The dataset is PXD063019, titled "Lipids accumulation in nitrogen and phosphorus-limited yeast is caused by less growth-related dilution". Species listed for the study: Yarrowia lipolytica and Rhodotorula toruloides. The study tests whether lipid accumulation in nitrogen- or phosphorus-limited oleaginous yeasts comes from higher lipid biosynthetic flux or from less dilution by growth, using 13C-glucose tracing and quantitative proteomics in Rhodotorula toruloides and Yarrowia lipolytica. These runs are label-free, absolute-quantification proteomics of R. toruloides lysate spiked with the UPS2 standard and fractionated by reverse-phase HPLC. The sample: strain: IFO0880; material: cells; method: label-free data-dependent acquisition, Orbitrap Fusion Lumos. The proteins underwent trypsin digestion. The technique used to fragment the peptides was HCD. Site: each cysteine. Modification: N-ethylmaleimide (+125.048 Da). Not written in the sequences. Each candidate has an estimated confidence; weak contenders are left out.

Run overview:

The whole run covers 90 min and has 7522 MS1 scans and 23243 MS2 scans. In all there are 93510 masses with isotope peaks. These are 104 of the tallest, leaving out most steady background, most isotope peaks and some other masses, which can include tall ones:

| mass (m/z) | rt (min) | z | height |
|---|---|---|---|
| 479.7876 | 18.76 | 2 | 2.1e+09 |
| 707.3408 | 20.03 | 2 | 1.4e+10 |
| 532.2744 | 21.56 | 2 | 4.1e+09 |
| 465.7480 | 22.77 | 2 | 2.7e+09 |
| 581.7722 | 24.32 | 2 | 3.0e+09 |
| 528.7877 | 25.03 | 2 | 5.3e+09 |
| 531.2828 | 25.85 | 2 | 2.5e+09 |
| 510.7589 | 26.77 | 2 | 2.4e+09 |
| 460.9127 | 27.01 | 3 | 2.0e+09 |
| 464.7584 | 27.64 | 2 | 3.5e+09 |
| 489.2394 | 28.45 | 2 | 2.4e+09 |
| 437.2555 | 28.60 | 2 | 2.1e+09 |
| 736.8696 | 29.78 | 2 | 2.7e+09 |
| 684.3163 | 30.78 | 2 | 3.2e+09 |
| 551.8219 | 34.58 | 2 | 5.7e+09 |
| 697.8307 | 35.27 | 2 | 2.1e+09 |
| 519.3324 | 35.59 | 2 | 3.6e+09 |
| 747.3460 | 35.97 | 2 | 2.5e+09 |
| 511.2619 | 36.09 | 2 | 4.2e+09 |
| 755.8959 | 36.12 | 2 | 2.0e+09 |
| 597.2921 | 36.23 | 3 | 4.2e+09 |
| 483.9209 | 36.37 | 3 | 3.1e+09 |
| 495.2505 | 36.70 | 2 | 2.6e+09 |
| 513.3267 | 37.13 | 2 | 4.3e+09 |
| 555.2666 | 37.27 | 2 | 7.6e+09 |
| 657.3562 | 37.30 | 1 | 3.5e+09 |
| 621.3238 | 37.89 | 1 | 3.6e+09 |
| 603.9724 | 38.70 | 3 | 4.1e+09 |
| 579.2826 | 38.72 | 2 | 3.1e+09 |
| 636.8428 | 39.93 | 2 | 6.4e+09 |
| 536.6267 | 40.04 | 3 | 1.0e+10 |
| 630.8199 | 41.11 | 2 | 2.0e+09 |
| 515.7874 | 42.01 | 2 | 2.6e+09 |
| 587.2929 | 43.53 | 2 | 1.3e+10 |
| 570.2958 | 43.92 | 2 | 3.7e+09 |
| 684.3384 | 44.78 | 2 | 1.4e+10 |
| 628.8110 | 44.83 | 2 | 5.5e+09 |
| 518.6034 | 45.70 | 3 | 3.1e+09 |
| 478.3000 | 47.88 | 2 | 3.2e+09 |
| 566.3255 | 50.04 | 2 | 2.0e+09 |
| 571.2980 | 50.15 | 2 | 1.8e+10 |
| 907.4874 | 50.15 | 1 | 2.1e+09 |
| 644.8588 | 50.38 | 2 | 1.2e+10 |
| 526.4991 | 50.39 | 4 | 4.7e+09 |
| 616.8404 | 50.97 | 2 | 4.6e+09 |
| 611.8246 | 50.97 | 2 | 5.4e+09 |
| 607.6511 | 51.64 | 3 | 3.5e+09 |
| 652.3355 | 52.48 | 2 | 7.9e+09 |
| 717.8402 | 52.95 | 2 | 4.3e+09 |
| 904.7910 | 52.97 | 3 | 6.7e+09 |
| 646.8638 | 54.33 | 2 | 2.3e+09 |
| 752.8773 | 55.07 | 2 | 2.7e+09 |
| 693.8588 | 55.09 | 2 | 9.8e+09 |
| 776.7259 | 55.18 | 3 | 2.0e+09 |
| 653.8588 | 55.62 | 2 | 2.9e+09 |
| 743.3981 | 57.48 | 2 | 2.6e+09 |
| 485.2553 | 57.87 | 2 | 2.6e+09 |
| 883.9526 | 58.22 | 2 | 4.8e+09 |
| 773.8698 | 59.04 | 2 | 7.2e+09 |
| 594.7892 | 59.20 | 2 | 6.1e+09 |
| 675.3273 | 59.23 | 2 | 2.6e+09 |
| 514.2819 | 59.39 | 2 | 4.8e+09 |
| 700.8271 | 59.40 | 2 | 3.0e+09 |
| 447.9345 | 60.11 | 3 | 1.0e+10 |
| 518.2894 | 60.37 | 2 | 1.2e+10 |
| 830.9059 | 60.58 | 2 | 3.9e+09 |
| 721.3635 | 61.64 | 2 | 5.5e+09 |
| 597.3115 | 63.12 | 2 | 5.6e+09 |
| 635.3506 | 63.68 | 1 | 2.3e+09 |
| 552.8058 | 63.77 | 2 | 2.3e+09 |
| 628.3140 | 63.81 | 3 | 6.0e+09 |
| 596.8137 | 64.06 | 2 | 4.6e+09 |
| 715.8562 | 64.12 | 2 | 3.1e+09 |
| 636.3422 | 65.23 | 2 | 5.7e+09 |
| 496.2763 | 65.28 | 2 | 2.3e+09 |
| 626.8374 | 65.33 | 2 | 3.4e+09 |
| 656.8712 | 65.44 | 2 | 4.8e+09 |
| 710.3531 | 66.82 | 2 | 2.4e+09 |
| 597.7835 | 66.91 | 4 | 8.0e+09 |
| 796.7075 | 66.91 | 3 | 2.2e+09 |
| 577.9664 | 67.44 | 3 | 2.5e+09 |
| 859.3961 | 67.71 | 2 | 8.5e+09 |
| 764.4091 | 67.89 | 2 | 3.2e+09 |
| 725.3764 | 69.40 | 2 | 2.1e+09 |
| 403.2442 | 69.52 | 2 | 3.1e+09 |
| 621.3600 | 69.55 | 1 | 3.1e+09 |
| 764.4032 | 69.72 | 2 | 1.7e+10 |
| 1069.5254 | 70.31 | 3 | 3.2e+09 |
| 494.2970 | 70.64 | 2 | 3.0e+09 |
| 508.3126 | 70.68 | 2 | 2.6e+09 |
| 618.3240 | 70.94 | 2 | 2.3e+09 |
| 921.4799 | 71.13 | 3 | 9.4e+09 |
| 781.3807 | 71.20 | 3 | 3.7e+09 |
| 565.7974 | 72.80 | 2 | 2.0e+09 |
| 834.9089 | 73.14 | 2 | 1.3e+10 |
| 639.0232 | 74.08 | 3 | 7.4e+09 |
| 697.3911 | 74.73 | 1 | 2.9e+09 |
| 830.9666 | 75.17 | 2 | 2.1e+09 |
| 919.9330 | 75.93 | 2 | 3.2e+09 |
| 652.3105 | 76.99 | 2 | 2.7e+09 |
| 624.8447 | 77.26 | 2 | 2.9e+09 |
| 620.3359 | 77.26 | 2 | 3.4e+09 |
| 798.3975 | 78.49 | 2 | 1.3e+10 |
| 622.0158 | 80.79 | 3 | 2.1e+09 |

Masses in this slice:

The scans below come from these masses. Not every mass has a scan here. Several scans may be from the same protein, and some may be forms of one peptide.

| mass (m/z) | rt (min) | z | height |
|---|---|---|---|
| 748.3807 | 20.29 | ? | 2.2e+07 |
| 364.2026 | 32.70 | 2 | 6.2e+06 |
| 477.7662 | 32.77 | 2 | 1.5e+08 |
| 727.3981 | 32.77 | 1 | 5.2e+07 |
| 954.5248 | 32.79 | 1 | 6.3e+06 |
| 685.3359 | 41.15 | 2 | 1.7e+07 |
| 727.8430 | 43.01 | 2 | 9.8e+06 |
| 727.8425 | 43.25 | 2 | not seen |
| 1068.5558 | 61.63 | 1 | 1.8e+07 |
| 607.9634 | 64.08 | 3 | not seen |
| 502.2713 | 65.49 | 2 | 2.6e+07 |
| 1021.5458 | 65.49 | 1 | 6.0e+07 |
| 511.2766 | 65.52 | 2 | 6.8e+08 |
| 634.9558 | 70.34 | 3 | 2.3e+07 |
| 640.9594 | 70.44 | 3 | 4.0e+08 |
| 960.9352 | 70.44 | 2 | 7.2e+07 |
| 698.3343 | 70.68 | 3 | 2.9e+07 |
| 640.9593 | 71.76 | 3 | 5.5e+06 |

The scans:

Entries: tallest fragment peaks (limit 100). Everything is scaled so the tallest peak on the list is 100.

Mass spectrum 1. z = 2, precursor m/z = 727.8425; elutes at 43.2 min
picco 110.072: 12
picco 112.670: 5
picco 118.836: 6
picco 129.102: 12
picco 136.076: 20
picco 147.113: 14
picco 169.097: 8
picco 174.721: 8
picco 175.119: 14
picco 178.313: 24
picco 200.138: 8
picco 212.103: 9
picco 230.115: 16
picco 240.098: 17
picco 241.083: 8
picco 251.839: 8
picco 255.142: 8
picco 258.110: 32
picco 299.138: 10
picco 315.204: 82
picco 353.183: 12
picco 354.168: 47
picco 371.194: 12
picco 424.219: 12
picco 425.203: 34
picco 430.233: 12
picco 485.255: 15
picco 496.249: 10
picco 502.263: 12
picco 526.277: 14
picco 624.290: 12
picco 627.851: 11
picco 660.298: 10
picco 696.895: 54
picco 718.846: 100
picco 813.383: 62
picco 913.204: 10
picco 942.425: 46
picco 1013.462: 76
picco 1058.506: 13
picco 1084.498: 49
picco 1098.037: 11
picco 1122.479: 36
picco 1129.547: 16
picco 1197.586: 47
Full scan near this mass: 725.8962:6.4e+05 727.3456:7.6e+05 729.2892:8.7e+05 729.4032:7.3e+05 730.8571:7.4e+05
Peak identities:
147.113	y1 +K
315.204	y3 +PA
430.233	y4 +D
813.383	y7 +GYY
942.425	y8 +E
1013.462	y9 +A
1084.498	y10 +A
1197.586	y11 +L
258.110	b2 +QE
371.194	b3 +L
129.102	y1-H2O
240.098	b2-H2O
241.083	b2-NH3
353.183	b3-H2O
354.168	b3-NH3
424.219	b4-H2O
425.203	b4-NH3
1122.479	b10-H2O
230.115	a2
718.846	prec-H2O++
169.097	int(PA)
136.076	Y immonium
Candidates: {"QELAAEGYYDPAK": "very strong"}

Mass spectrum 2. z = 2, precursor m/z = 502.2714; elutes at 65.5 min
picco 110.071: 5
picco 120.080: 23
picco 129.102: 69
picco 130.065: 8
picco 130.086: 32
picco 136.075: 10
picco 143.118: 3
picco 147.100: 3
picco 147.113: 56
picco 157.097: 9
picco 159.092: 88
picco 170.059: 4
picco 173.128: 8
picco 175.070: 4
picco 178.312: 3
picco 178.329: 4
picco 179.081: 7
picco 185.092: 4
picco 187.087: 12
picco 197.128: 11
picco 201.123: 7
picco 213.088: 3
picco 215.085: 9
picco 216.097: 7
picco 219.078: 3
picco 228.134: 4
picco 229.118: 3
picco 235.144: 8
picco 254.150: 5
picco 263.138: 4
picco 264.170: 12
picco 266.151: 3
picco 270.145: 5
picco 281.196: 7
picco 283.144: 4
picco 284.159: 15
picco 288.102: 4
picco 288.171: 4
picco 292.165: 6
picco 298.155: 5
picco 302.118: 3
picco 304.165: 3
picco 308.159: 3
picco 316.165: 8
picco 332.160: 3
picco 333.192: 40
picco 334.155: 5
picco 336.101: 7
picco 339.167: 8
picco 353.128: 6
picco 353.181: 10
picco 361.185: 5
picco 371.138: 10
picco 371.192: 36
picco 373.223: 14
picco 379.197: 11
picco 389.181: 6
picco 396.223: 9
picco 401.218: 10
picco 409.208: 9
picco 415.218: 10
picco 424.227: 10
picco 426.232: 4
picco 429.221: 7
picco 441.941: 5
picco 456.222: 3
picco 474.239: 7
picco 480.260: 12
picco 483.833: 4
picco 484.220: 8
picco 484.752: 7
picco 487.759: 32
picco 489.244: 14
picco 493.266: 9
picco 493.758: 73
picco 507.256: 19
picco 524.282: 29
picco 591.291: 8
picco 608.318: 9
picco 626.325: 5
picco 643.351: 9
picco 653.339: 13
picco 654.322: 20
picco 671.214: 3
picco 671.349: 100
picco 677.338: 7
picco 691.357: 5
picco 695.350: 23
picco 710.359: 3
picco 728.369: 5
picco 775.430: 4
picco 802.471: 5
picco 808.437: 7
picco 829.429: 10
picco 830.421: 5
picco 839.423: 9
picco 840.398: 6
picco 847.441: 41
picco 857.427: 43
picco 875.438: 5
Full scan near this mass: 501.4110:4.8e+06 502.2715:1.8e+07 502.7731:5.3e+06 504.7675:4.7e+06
Peak identities: -
Candidates: no confident match

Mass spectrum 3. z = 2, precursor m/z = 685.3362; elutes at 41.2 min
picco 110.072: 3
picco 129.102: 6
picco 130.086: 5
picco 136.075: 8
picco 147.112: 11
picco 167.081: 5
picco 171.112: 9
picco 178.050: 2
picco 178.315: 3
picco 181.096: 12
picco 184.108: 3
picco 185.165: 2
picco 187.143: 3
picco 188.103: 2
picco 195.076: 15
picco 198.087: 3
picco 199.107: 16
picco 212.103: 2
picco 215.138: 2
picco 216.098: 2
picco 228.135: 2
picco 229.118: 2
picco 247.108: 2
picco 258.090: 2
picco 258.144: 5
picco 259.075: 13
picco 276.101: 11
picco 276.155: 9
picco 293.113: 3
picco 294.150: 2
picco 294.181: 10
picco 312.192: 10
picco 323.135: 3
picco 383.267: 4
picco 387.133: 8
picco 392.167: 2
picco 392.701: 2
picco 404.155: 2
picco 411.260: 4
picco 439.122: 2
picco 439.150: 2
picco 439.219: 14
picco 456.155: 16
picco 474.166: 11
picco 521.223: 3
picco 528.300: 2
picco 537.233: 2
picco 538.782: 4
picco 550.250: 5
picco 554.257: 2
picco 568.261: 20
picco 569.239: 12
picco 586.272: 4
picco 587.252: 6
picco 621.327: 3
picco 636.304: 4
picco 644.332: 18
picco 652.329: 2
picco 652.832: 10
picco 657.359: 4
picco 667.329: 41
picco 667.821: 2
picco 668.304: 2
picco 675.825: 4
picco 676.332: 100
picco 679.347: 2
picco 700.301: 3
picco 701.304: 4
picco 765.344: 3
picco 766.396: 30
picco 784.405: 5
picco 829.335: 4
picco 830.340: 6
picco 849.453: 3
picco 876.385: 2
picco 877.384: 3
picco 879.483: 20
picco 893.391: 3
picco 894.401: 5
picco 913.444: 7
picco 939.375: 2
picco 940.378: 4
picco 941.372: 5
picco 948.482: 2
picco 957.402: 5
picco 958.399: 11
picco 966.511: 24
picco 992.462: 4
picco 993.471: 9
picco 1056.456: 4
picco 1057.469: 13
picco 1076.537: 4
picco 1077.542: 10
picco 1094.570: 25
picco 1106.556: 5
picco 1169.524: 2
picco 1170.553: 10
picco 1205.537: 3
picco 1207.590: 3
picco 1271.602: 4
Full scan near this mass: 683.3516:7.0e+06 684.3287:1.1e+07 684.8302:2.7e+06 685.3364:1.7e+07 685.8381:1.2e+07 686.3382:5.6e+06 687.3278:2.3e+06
Peak identities:
147.112	y1 +K
276.155	y2 +E
439.219	y3 +Y
568.261	y4 +E
667.329	y5 +V
766.396	y6 +V
879.483	y7 +L
966.511	y8 +S
1094.570	y9 +Q
276.101	b2 +QM[Oxidation]
404.155	b3 +Q
129.102	y1-H2O
130.086	y1-NH3
258.144	y2-H2O
550.250	y4-H2O
1077.542	y9-NH3
538.782	y9-H2O++
212.103	b2-CH4SO
258.090	b2-H2O
259.075	b2-NH3
387.133	b3-NH3
474.166	b4-NH3
587.252	b5-NH3
784.405	b7-H2O
913.444	b8-H2O
1205.537	b10-H2O
676.332	prec-H2O++
188.103	int(QS-CO)
198.087	int(QS-H2O)
216.098	int(QS)
229.118	int(VE)
293.113	int(EY)
521.223	int(VEYE)
136.075	Y immonium
Candidates: {"QM[Oxidation]QSLVVEYEK": "very strong"}

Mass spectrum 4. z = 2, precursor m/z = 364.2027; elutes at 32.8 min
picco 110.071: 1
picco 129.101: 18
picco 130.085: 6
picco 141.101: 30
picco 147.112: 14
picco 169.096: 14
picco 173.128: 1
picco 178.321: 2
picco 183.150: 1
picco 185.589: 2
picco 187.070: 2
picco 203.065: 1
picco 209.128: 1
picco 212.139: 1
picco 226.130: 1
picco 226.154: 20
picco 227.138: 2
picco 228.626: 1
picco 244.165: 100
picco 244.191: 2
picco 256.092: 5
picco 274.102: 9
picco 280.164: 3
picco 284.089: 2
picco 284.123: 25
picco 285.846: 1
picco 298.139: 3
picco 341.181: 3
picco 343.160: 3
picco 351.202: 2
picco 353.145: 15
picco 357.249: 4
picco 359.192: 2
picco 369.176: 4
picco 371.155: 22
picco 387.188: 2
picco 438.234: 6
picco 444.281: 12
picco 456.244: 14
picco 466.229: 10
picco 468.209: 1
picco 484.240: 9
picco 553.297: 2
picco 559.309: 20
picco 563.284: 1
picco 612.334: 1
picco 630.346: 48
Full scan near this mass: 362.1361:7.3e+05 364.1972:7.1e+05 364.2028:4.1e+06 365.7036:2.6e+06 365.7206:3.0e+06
Peak identities:
147.112	y1 +K
244.165	y2 +P
357.249	y3 +L
444.281	y4 +S
559.309	y5 +D
630.346	y6 +A
169.096	b2 +PA
284.123	b3 +D
371.155	b4 +S
484.240	b5 +L
129.101	y1-H2O
130.085	y1-NH3
226.154	y2-H2O
227.138	y2-NH3
612.334	y6-H2O
353.145	b4-H2O
466.229	b5-H2O
563.284	b6-H2O
141.101	a2
343.160	a4
456.244	a5
187.070	int(AD)
203.065	int(DS)
256.092	int(ADS-H2O)
274.102	int(ADS)
387.188	int(ADSL)
Candidates: {"PADSLPK": "very strong"}

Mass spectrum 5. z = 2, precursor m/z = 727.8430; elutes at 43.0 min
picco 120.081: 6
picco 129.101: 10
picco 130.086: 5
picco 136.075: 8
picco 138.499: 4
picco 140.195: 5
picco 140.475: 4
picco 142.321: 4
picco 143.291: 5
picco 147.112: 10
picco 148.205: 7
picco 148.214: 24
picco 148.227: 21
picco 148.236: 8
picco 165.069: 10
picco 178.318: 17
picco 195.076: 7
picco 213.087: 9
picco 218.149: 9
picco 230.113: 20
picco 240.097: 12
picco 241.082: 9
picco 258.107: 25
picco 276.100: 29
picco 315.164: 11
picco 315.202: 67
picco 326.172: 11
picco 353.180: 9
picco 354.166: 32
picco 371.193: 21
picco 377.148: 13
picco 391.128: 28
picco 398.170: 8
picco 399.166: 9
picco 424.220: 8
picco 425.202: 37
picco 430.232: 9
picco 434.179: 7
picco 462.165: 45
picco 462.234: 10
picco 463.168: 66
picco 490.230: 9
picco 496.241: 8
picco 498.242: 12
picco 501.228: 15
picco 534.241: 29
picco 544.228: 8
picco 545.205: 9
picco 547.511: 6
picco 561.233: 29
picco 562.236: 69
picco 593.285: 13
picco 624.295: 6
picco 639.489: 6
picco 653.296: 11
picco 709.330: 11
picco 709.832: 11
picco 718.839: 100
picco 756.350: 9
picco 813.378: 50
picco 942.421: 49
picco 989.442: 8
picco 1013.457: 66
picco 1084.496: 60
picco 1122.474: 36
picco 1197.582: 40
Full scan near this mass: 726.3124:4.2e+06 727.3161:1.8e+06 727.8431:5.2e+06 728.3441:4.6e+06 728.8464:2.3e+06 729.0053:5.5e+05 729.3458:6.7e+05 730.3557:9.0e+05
The same precursor as scan 1 and at about the same time. Recurring here: scan 1's y1, y3, y4, y7, y8, y9, y10 and y11.
Peak identities:
147.112	y1 +K
218.149	y2 +A
315.202	y3 +P
430.232	y4 +D
593.285	y5 +Y
756.350	y6 +Y
813.378	y7 +G
942.421	y8 +E
1013.457	y9 +A
1084.496	y10 +A
1197.582	y11 +L
258.107	b2 +QE
371.193	b3 +L
129.101	y1-H2O
130.086	y1-NH3
534.241	y10-NH3++
240.097	b2-H2O
241.082	b2-NH3
353.180	b3-H2O
354.166	b3-NH3
424.220	b4-H2O
425.202	b4-NH3
496.241	b5-NH3
624.295	b6-H2O
1122.474	b10-H2O
230.113	a2
718.839	prec-H2O++
213.087	int(DP)
136.075	Y immonium
Candidates: {"QELAAEGYYDPAK": "very strong"}

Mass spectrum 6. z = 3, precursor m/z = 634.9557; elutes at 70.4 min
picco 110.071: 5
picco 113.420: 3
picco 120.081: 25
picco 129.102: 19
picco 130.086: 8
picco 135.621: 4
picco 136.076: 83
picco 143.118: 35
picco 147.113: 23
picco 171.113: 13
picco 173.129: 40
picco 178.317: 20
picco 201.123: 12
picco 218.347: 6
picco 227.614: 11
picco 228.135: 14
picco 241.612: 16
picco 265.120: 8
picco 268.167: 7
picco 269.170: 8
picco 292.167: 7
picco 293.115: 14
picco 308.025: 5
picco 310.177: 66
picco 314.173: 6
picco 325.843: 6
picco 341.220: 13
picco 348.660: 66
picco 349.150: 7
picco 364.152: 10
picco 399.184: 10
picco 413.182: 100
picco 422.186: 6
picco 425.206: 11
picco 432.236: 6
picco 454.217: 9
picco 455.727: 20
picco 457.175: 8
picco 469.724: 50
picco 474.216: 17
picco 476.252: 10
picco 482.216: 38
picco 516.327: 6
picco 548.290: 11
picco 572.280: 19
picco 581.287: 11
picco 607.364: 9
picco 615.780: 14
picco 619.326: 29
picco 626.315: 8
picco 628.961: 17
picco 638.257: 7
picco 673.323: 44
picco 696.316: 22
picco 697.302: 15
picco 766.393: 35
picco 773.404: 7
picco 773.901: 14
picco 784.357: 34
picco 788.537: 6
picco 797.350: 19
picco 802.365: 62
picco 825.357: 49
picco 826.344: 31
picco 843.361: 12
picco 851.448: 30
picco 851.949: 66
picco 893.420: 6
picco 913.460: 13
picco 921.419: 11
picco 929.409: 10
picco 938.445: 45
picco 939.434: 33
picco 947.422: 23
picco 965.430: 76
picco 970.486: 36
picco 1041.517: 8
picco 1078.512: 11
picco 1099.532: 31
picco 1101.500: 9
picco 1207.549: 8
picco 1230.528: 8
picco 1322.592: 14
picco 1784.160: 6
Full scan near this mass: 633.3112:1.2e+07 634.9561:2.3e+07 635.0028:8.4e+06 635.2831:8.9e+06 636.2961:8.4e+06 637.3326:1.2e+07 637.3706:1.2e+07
Peak identities:
147.113	y1 +K
310.177	y2 +Y
425.206	y3 +D
572.280	y4 +F
673.323	y5 +T
802.365	y6 +E
965.430	y7 +Y
1078.512	y8 +L
1207.549	y9 +E
1322.592	y10 +D
482.216	b4
241.612	b4++
581.287	b5 +V
696.316	b6 +D
348.660	b6++
825.357	b7 +E
413.182	b7++
938.445	b8 +L
469.724	b8++
1101.500	b9 +Y
615.780	b10++ +E
797.350	b13++ +TFD
129.102	y1-H2O
130.086	y1-NH3
292.167	y2-H2O
784.357	y6-H2O
947.422	y7-H2O
474.216	y7-H2O++
921.419	b8-NH3
628.961	prec-H2O+++
265.120	int(YE-CO)
293.115	int(YE)
364.152	int(TFD)
110.071	H immonium
120.081	F immonium
136.076	Y immonium
Candidates: {"QS[Dehydrated]FHVDELYETFDYK": "moderate"}

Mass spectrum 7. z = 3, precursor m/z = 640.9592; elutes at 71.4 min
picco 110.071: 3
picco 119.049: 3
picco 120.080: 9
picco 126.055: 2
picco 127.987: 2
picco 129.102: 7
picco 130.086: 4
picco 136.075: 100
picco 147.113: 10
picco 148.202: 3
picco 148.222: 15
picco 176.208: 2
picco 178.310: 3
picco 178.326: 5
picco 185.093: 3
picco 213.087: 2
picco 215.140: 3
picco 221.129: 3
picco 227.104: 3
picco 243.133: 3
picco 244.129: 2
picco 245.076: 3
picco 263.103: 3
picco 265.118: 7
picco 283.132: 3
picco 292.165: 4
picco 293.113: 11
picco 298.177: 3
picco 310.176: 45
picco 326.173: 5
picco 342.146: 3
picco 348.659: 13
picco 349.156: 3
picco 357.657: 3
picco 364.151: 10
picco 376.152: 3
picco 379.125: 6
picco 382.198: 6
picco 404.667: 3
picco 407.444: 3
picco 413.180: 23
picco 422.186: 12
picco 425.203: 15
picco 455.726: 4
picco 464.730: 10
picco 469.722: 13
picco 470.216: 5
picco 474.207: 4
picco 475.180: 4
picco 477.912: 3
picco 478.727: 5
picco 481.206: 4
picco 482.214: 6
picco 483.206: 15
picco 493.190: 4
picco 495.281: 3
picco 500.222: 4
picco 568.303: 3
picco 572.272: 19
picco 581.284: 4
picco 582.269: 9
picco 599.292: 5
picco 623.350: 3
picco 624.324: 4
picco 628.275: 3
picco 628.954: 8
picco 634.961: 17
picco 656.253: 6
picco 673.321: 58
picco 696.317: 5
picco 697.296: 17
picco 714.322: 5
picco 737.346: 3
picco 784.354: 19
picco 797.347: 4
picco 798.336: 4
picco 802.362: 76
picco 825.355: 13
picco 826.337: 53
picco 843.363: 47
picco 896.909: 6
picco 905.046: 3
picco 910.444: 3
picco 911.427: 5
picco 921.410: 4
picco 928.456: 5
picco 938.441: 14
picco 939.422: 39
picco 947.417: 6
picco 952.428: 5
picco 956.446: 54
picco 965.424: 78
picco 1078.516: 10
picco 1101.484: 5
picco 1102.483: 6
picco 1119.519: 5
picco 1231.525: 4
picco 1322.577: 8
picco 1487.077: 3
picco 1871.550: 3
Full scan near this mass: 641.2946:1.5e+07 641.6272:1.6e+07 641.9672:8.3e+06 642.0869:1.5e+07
Peak identities:
147.113	y1 +K
310.176	y2 +Y
425.203	y3 +D
572.272	y4 +F
673.321	y5 +T
802.362	y6 +E
965.424	y7 +Y
1078.516	y8 +L
1322.577	y10 +DE
896.909	y14++
500.222	b4
599.292	b5 +V
714.322	b6 +D
843.363	b7 +E
422.186	b7++
956.446	b8 +L
478.727	b8++
1119.519	b9 +Y
129.102	y1-H2O
130.086	y1-NH3
292.165	y2-H2O
784.354	y6-H2O
947.417	y7-H2O
474.207	y7-H2O++
482.214	b4-H2O
581.284	b5-H2O
582.269	b5-NH3
696.317	b6-H2O
697.296	b6-NH3
348.659	b6-H2O++
825.355	b7-H2O
826.337	b7-NH3
413.180	b7-H2O++
938.441	b8-H2O
939.422	b8-NH3
469.722	b8-H2O++
470.216	b8-NH3++
1102.483	b9-NH3
1231.525	b10-NH3
797.347	b13-H2O++
928.456	a8
634.961	prec-H2O+++
215.140	int(EL-CO)
243.133	int(EL)
245.076	int(DE)
263.103	int(FD)
265.118	int(YE-CO)
293.113	int(YE)
364.151	int(TFD)
481.206	int(HVDE)
493.190	int(ETFD)
110.071	H immonium
120.080	F immonium
136.075	Y immonium
Candidates: {"QSFHVDELYETFDYK": "very strong"}

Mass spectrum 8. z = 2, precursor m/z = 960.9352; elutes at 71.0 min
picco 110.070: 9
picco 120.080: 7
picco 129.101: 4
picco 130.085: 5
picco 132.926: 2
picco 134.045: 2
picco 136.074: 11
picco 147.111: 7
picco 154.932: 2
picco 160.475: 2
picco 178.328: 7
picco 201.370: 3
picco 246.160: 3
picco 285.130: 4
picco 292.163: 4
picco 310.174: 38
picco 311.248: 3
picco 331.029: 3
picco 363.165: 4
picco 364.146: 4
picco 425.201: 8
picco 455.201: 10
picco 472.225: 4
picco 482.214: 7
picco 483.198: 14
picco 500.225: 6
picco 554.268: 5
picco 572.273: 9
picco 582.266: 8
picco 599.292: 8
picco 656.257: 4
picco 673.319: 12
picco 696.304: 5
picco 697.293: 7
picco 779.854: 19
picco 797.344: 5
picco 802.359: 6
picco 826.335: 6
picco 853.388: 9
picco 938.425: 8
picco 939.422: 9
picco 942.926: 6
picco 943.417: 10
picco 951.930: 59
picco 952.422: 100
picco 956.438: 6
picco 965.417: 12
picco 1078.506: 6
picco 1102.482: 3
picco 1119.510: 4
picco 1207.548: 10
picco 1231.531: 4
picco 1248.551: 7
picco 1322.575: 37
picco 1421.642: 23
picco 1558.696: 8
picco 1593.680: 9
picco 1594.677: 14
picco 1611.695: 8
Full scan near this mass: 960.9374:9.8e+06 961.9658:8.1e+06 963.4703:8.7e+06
Same neutral mass as scan 7, at another charge and at about the same time. Shared peaks include that scan's y2, y3, y4, y5, y6, y7, y8 and y10.
Peak identities:
147.111	y1 +K
310.174	y2 +Y
425.201	y3 +D
572.273	y4 +F
673.319	y5 +T
802.359	y6 +E
965.417	y7 +Y
1078.506	y8 +L
1207.548	y9 +E
1322.575	y10 +D
1421.642	y11 +V
1558.696	y12 +H
779.854	y12++
853.388	y13++ +F
363.165	b3 +QSF
500.225	b4 +H
599.292	b5 +V
956.438	b8 +DEL
1119.510	b9 +Y
1248.551	b10 +E
1611.695	b13 +TFD
129.101	y1-H2O
130.085	y1-NH3
292.163	y2-H2O
482.214	b4-H2O
483.198	b4-NH3
582.266	b5-NH3
696.304	b6-H2O
697.293	b6-NH3
826.335	b7-NH3
938.425	b8-H2O
939.422	b8-NH3
1102.482	b9-NH3
1231.531	b10-NH3
1593.680	b13-H2O
1594.677	b13-NH3
797.344	b13-H2O++
951.930	prec-H2O++
952.422	prec-NH3++
110.070	H immonium
120.080	F immonium
136.074	Y immonium
Candidates: {"QSFHVDELYETFDYK": "very strong"}

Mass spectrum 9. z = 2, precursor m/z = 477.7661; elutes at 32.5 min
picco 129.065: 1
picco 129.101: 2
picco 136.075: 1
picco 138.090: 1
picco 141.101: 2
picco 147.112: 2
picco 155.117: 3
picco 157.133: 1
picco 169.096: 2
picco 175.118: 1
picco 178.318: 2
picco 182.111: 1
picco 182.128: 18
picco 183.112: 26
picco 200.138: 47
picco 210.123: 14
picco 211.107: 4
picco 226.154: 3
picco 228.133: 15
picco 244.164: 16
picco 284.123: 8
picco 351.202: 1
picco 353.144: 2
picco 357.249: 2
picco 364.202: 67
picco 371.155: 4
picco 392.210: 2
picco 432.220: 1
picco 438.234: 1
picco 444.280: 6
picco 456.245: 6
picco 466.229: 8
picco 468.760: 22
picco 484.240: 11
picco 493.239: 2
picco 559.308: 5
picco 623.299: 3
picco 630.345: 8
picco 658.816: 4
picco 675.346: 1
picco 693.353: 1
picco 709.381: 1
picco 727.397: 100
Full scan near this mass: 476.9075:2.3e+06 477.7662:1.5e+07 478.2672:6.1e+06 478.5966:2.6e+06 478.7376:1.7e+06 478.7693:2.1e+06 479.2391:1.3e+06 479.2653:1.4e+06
Compared with scan 4, this peptide measures about 227.13 Da heavier. Recurring here: that scan's y1, y2, y3, y4, y5 and y6.
Peak identities:
147.112	y1 +K
244.164	y2 +P
357.249	y3 +L
444.280	y4 +S
559.308	y5 +D
630.345	y6 +A
727.397	y7 +P
364.202	y7++
228.133	b2 +QV
129.101	y1-H2O
226.154	y2-H2O
709.381	y7-H2O
210.123	b2-H2O
211.107	b2-NH3
493.239	b5-H2O
693.353	b7-H2O
200.138	a2
468.760	prec-H2O++
141.101	int(PA-CO)
169.096	int(PA)
284.123	int(PAD)
371.155	int(PADS)
484.240	int(PADSL)
Candidates: {"QVPADSLPK": "very strong"}

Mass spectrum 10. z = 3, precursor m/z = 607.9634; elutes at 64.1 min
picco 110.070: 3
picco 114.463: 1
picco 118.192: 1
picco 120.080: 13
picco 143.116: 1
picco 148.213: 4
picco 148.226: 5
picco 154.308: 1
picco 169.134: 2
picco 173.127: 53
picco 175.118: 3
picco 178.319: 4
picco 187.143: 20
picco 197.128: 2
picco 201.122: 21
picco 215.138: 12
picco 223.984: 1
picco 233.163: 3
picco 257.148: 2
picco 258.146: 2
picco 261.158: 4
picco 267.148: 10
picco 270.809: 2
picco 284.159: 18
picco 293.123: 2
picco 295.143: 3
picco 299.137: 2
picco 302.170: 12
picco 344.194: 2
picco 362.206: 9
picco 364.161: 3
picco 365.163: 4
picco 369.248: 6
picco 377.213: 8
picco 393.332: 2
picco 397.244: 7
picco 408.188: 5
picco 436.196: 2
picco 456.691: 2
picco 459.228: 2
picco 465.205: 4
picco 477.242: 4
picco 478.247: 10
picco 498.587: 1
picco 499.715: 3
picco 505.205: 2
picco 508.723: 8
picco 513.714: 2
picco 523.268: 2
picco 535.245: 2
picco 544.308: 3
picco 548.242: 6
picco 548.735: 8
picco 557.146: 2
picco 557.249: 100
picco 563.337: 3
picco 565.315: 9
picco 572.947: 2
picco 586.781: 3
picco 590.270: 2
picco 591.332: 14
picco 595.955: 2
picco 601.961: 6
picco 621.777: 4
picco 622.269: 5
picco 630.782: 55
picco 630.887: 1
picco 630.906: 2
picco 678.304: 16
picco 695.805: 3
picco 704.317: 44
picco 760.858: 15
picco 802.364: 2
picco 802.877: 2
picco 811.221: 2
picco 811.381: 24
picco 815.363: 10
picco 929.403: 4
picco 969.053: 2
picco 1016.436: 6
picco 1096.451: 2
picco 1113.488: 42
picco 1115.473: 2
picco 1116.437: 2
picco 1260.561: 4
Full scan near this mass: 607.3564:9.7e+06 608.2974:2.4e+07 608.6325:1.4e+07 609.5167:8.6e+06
Peak identities:
175.118	y1 +R
377.213	y3 +TT
678.304	y6 +GED
815.363	y7 +H
408.188	y7++
929.403	y8 +N
465.205	y8++
1016.436	y9 +S
508.723	y9++
1113.488	y10 +P
557.249	y10++
1260.561	y11 +F
630.782	y11++
704.317	y12++ +F
760.858	y13++ +L
811.381	y14++ +T
201.122	b2 +SL
302.170	b3 +T
456.691	y8-NH3++
499.715	y9-H2O++
548.242	y10-H2O++
548.735	y10-NH3++
621.777	y11-H2O++
622.269	y11-NH3++
695.805	y12-NH3++
284.159	b3-H2O
397.244	b4-H2O
544.308	b5-H2O
173.127	a2
601.961	prec-H2O+++
187.143	int(LT-CO)
197.128	int(LT-H2O)
215.138	int(LT)
233.163	int(LF-CO)
261.158	int(LF)
267.148	int(FF-CO)
295.143	int(FF)
299.137	int(PSN)
344.194	int(TLF-H2O)
362.206	int(TLF)
436.196	int(PSNH)
110.070	H immonium
120.080	F immonium
Candidates: {"SLTLFFPSNHGEDTTR": "very strong"}

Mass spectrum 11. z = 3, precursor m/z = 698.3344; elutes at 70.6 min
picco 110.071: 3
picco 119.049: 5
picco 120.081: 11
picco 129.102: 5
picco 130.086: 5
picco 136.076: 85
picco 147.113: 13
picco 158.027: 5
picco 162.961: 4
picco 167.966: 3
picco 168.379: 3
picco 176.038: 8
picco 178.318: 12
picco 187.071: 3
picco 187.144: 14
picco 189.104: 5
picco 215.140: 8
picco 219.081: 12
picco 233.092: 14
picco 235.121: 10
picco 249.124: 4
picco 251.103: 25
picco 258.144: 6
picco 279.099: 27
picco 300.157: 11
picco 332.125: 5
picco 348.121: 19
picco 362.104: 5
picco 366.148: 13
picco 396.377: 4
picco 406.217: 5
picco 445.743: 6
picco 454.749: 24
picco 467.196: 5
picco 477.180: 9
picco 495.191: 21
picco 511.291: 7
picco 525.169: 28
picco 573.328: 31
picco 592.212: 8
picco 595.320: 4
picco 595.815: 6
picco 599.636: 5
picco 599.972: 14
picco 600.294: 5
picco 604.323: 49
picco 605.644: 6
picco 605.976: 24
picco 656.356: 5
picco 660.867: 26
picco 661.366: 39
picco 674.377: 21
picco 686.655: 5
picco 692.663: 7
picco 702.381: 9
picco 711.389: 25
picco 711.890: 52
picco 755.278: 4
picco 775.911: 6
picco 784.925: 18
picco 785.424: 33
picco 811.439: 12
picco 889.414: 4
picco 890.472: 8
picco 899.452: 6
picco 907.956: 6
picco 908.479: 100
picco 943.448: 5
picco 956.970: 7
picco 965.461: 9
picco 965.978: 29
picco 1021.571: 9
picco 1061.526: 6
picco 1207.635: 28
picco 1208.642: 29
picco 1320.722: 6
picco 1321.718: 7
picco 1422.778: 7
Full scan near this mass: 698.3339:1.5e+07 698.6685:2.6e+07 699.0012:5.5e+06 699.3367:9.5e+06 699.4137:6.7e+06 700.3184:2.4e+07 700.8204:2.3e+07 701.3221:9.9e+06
Peak identities: -
Candidates: none found

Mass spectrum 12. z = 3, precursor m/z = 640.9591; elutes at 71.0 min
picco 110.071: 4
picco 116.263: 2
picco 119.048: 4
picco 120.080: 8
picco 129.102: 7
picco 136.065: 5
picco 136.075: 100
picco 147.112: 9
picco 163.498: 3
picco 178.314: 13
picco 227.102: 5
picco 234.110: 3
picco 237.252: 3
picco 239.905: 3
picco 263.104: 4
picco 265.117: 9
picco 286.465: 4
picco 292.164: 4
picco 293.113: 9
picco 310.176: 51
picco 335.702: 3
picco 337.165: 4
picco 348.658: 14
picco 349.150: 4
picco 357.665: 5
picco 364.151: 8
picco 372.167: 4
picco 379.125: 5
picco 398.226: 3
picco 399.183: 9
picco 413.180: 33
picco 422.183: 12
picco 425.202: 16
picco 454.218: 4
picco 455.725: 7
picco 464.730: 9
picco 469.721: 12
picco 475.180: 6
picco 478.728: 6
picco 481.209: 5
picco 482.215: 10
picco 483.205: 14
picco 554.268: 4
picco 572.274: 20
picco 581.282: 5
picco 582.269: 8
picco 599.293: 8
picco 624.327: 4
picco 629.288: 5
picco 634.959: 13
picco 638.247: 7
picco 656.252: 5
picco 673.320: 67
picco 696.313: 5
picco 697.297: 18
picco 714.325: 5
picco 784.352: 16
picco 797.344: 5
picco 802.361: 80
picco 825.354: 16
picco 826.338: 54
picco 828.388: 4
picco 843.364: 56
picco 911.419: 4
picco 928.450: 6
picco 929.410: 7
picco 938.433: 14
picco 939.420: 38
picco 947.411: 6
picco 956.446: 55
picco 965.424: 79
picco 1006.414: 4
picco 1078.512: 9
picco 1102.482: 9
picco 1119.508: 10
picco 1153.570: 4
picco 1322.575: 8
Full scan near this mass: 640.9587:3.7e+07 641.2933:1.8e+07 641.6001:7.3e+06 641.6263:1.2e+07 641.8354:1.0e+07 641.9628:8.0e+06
The same precursor as scan 7 and at about the same time. The peaks in common include that scan's y2, y3, y4, y5, y6, y7, y8 and y10.
Peak identities:
147.112	y1 +K
310.176	y2 +Y
425.202	y3 +D
572.274	y4 +F
673.320	y5 +T
337.165	y5++
802.361	y6 +E
965.424	y7 +Y
1078.512	y8 +L
1322.575	y10 +DE
599.293	b5
714.325	b6 +D
357.665	b6++
843.364	b7 +E
422.183	b7++
956.446	b8 +L
478.728	b8++
1119.508	b9 +Y
129.102	y1-H2O
292.164	y2-H2O
554.268	y4-H2O
784.352	y6-H2O
947.411	y7-H2O
482.215	b4-H2O
483.205	b4-NH3
581.282	b5-H2O
582.269	b5-NH3
696.313	b6-H2O
697.297	b6-NH3
348.658	b6-H2O++
349.150	b6-NH3++
825.354	b7-H2O
826.338	b7-NH3
413.180	b7-H2O++
938.433	b8-H2O
939.420	b8-NH3
469.721	b8-H2O++
1102.482	b9-NH3
797.344	b13-H2O++
928.450	a8
634.959	prec-H2O+++
263.104	int(FD)
265.117	int(YE-CO)
293.113	int(YE)
364.151	int(TFD)
372.167	int(SFH)
110.071	H immonium
120.080	F immonium
136.075	Y immonium
Candidates: {"QSFHVDELYETFDYK": "very strong"}

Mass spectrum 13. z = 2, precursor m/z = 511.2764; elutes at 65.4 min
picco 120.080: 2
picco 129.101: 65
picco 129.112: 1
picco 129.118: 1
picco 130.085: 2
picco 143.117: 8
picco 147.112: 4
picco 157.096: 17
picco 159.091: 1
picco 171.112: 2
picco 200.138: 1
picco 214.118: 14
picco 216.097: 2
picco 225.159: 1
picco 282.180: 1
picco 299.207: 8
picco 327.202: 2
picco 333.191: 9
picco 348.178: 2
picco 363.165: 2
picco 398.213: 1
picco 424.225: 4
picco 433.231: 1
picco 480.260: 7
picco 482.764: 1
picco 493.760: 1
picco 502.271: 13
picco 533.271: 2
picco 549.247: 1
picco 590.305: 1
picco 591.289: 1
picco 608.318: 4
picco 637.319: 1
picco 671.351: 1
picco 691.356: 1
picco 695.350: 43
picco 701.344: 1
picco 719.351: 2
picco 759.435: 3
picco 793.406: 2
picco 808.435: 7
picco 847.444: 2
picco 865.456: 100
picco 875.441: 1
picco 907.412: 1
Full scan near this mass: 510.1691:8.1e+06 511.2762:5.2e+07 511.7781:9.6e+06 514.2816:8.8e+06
Peak identities:
147.112	y1 +K
333.191	y2 +W
480.260	y3 +F
608.318	y4 +Q
695.350	y5 +S
348.178	y5++
808.435	y6 +L
865.456	y7 +G
433.231	y7++
482.764	y8++ +V
157.096	b2 +GV
214.118	b3 +G
327.202	b4 +L
875.441	b8
130.085	y1-NH3
590.305	y4-H2O
591.289	y4-NH3
847.444	y7-H2O
424.225	y7-H2O++
671.351	b7-H2O
129.101	a2
299.207	a4
502.271	prec-H2O++
143.117	int(GL-CO)
171.112	int(GL)
216.097	int(SQ)
363.165	int(SQF)
549.247	int(SQFW)
120.080	F immonium
159.091	W immonium
Candidates: {"GVGLSQFWK": "very strong"}

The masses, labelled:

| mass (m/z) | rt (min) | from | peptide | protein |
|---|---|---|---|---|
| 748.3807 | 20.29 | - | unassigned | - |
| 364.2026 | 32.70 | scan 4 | PADSLPK | BY PROTMAP: gi|472581343|gb|EMS19082.1| Sec14-like protein [Rhodosporidium toruloides NP11] gi|647395472|emb|CDR36909.1| RHTO0S02e08416g1_1 [Rhodosporidium toruloides] (A0A0K3CHT4) |
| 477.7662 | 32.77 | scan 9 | QVPADSLPK | BY PROTMAP: gi|472581343|gb|EMS19082.1| Sec14-like protein [Rhodosporidium toruloides NP11] gi|647395472|emb|CDR36909.1| RHTO0S02e08416g1_1 [Rhodosporidium toruloides] (A0A0K3CHT4) |
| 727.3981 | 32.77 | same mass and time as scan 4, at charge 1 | PADSLPK | BY PROTMAP: gi|472581343|gb|EMS19082.1| Sec14-like protein [Rhodosporidium toruloides NP11] gi|647395472|emb|CDR36909.1| RHTO0S02e08416g1_1 [Rhodosporidium toruloides] (A0A0K3CHT4) |
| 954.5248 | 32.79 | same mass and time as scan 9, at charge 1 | QVPADSLPK | BY PROTMAP: gi|472581343|gb|EMS19082.1| Sec14-like protein [Rhodosporidium toruloides NP11] gi|647395472|emb|CDR36909.1| RHTO0S02e08416g1_1 [Rhodosporidium toruloides] (A0A0K3CHT4) |
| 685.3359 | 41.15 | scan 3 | QM[Oxidation]QSLVVEYEK | BY PROTMAP: gi|472581343|gb|EMS19082.1| Sec14-like protein [Rhodosporidium toruloides NP11] gi|647395472|emb|CDR36909.1| RHTO0S02e08416g1_1 [Rhodosporidium toruloides] (A0A0K3CHT4) |
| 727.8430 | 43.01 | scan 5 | QELAAEGYYDPAK | BY PROTMAP: gi|472581343|gb|EMS19082.1| Sec14-like protein [Rhodosporidium toruloides NP11] gi|647395472|emb|CDR36909.1| RHTO0S02e08416g1_1 [Rhodosporidium toruloides] (A0A0K3CHT4) |
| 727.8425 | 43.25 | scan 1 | QELAAEGYYDPAK | BY PROTMAP: gi|472581343|gb|EMS19082.1| Sec14-like protein [Rhodosporidium toruloides NP11] gi|647395472|emb|CDR36909.1| RHTO0S02e08416g1_1 [Rhodosporidium toruloides] (A0A0K3CHT4) |
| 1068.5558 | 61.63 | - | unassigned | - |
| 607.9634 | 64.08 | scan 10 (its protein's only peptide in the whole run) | SLTLFFPSNHGEDTTR | RHTO0S10e00716g1_1 (A0A061BCW2) (rests on one peptide) |
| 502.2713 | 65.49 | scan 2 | unassigned | - |
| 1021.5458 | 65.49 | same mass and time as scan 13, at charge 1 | GVGLSQFWK | BY PROTMAP: gi|472581343|gb|EMS19082.1| Sec14-like protein [Rhodosporidium toruloides NP11] gi|647395472|emb|CDR36909.1| RHTO0S02e08416g1_1 [Rhodosporidium toruloides] (A0A0K3CHT4) |
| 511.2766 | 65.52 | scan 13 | GVGLSQFWK | BY PROTMAP: gi|472581343|gb|EMS19082.1| Sec14-like protein [Rhodosporidium toruloides NP11] gi|647395472|emb|CDR36909.1| RHTO0S02e08416g1_1 [Rhodosporidium toruloides] (A0A0K3CHT4) |
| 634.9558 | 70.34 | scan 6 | QS[Dehydrated]FHVDELYETFDYK (uncertain) | BY PROTMAP: gi|472581343|gb|EMS19082.1| Sec14-like protein [Rhodosporidium toruloides NP11] gi|647395472|emb|CDR36909.1| RHTO0S02e08416g1_1 [Rhodosporidium toruloides] (A0A0K3CHT4), if the peptide is right |
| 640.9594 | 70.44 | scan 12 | QSFHVDELYETFDYK | BY PROTMAP: gi|472581343|gb|EMS19082.1| Sec14-like protein [Rhodosporidium toruloides NP11] gi|647395472|emb|CDR36909.1| RHTO0S02e08416g1_1 [Rhodosporidium toruloides] (A0A0K3CHT4) |
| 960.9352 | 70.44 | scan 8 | QSFHVDELYETFDYK | BY PROTMAP: gi|472581343|gb|EMS19082.1| Sec14-like protein [Rhodosporidium toruloides NP11] gi|647395472|emb|CDR36909.1| RHTO0S02e08416g1_1 [Rhodosporidium toruloides] (A0A0K3CHT4) |
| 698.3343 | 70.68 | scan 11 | unassigned | - |
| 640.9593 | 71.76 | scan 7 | QSFHVDELYETFDYK | BY PROTMAP: gi|472581343|gb|EMS19082.1| Sec14-like protein [Rhodosporidium toruloides NP11] gi|647395472|emb|CDR36909.1| RHTO0S02e08416g1_1 [Rhodosporidium toruloides] (A0A0K3CHT4) |

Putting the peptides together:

- Scans 1, 3, 4, 5, 7, 8, 9, 12 and 13: 6 peptides of BY PROTMAP: gi|472581343|gb|EMS19082.1| Sec14-like protein [Rhodosporidium toruloides NP11] gi|647395472|emb|CDR36909.1| RHTO0S02e08416g1_1 [Rhodosporidium toruloides] (FGENESH: predicted gene_8.224, A0A0K3CHT4). These scans cover residues 28-40, 72-86, 131-141, 169-177 and 242-250 of its 318 residues. Scan 6 may belong here too.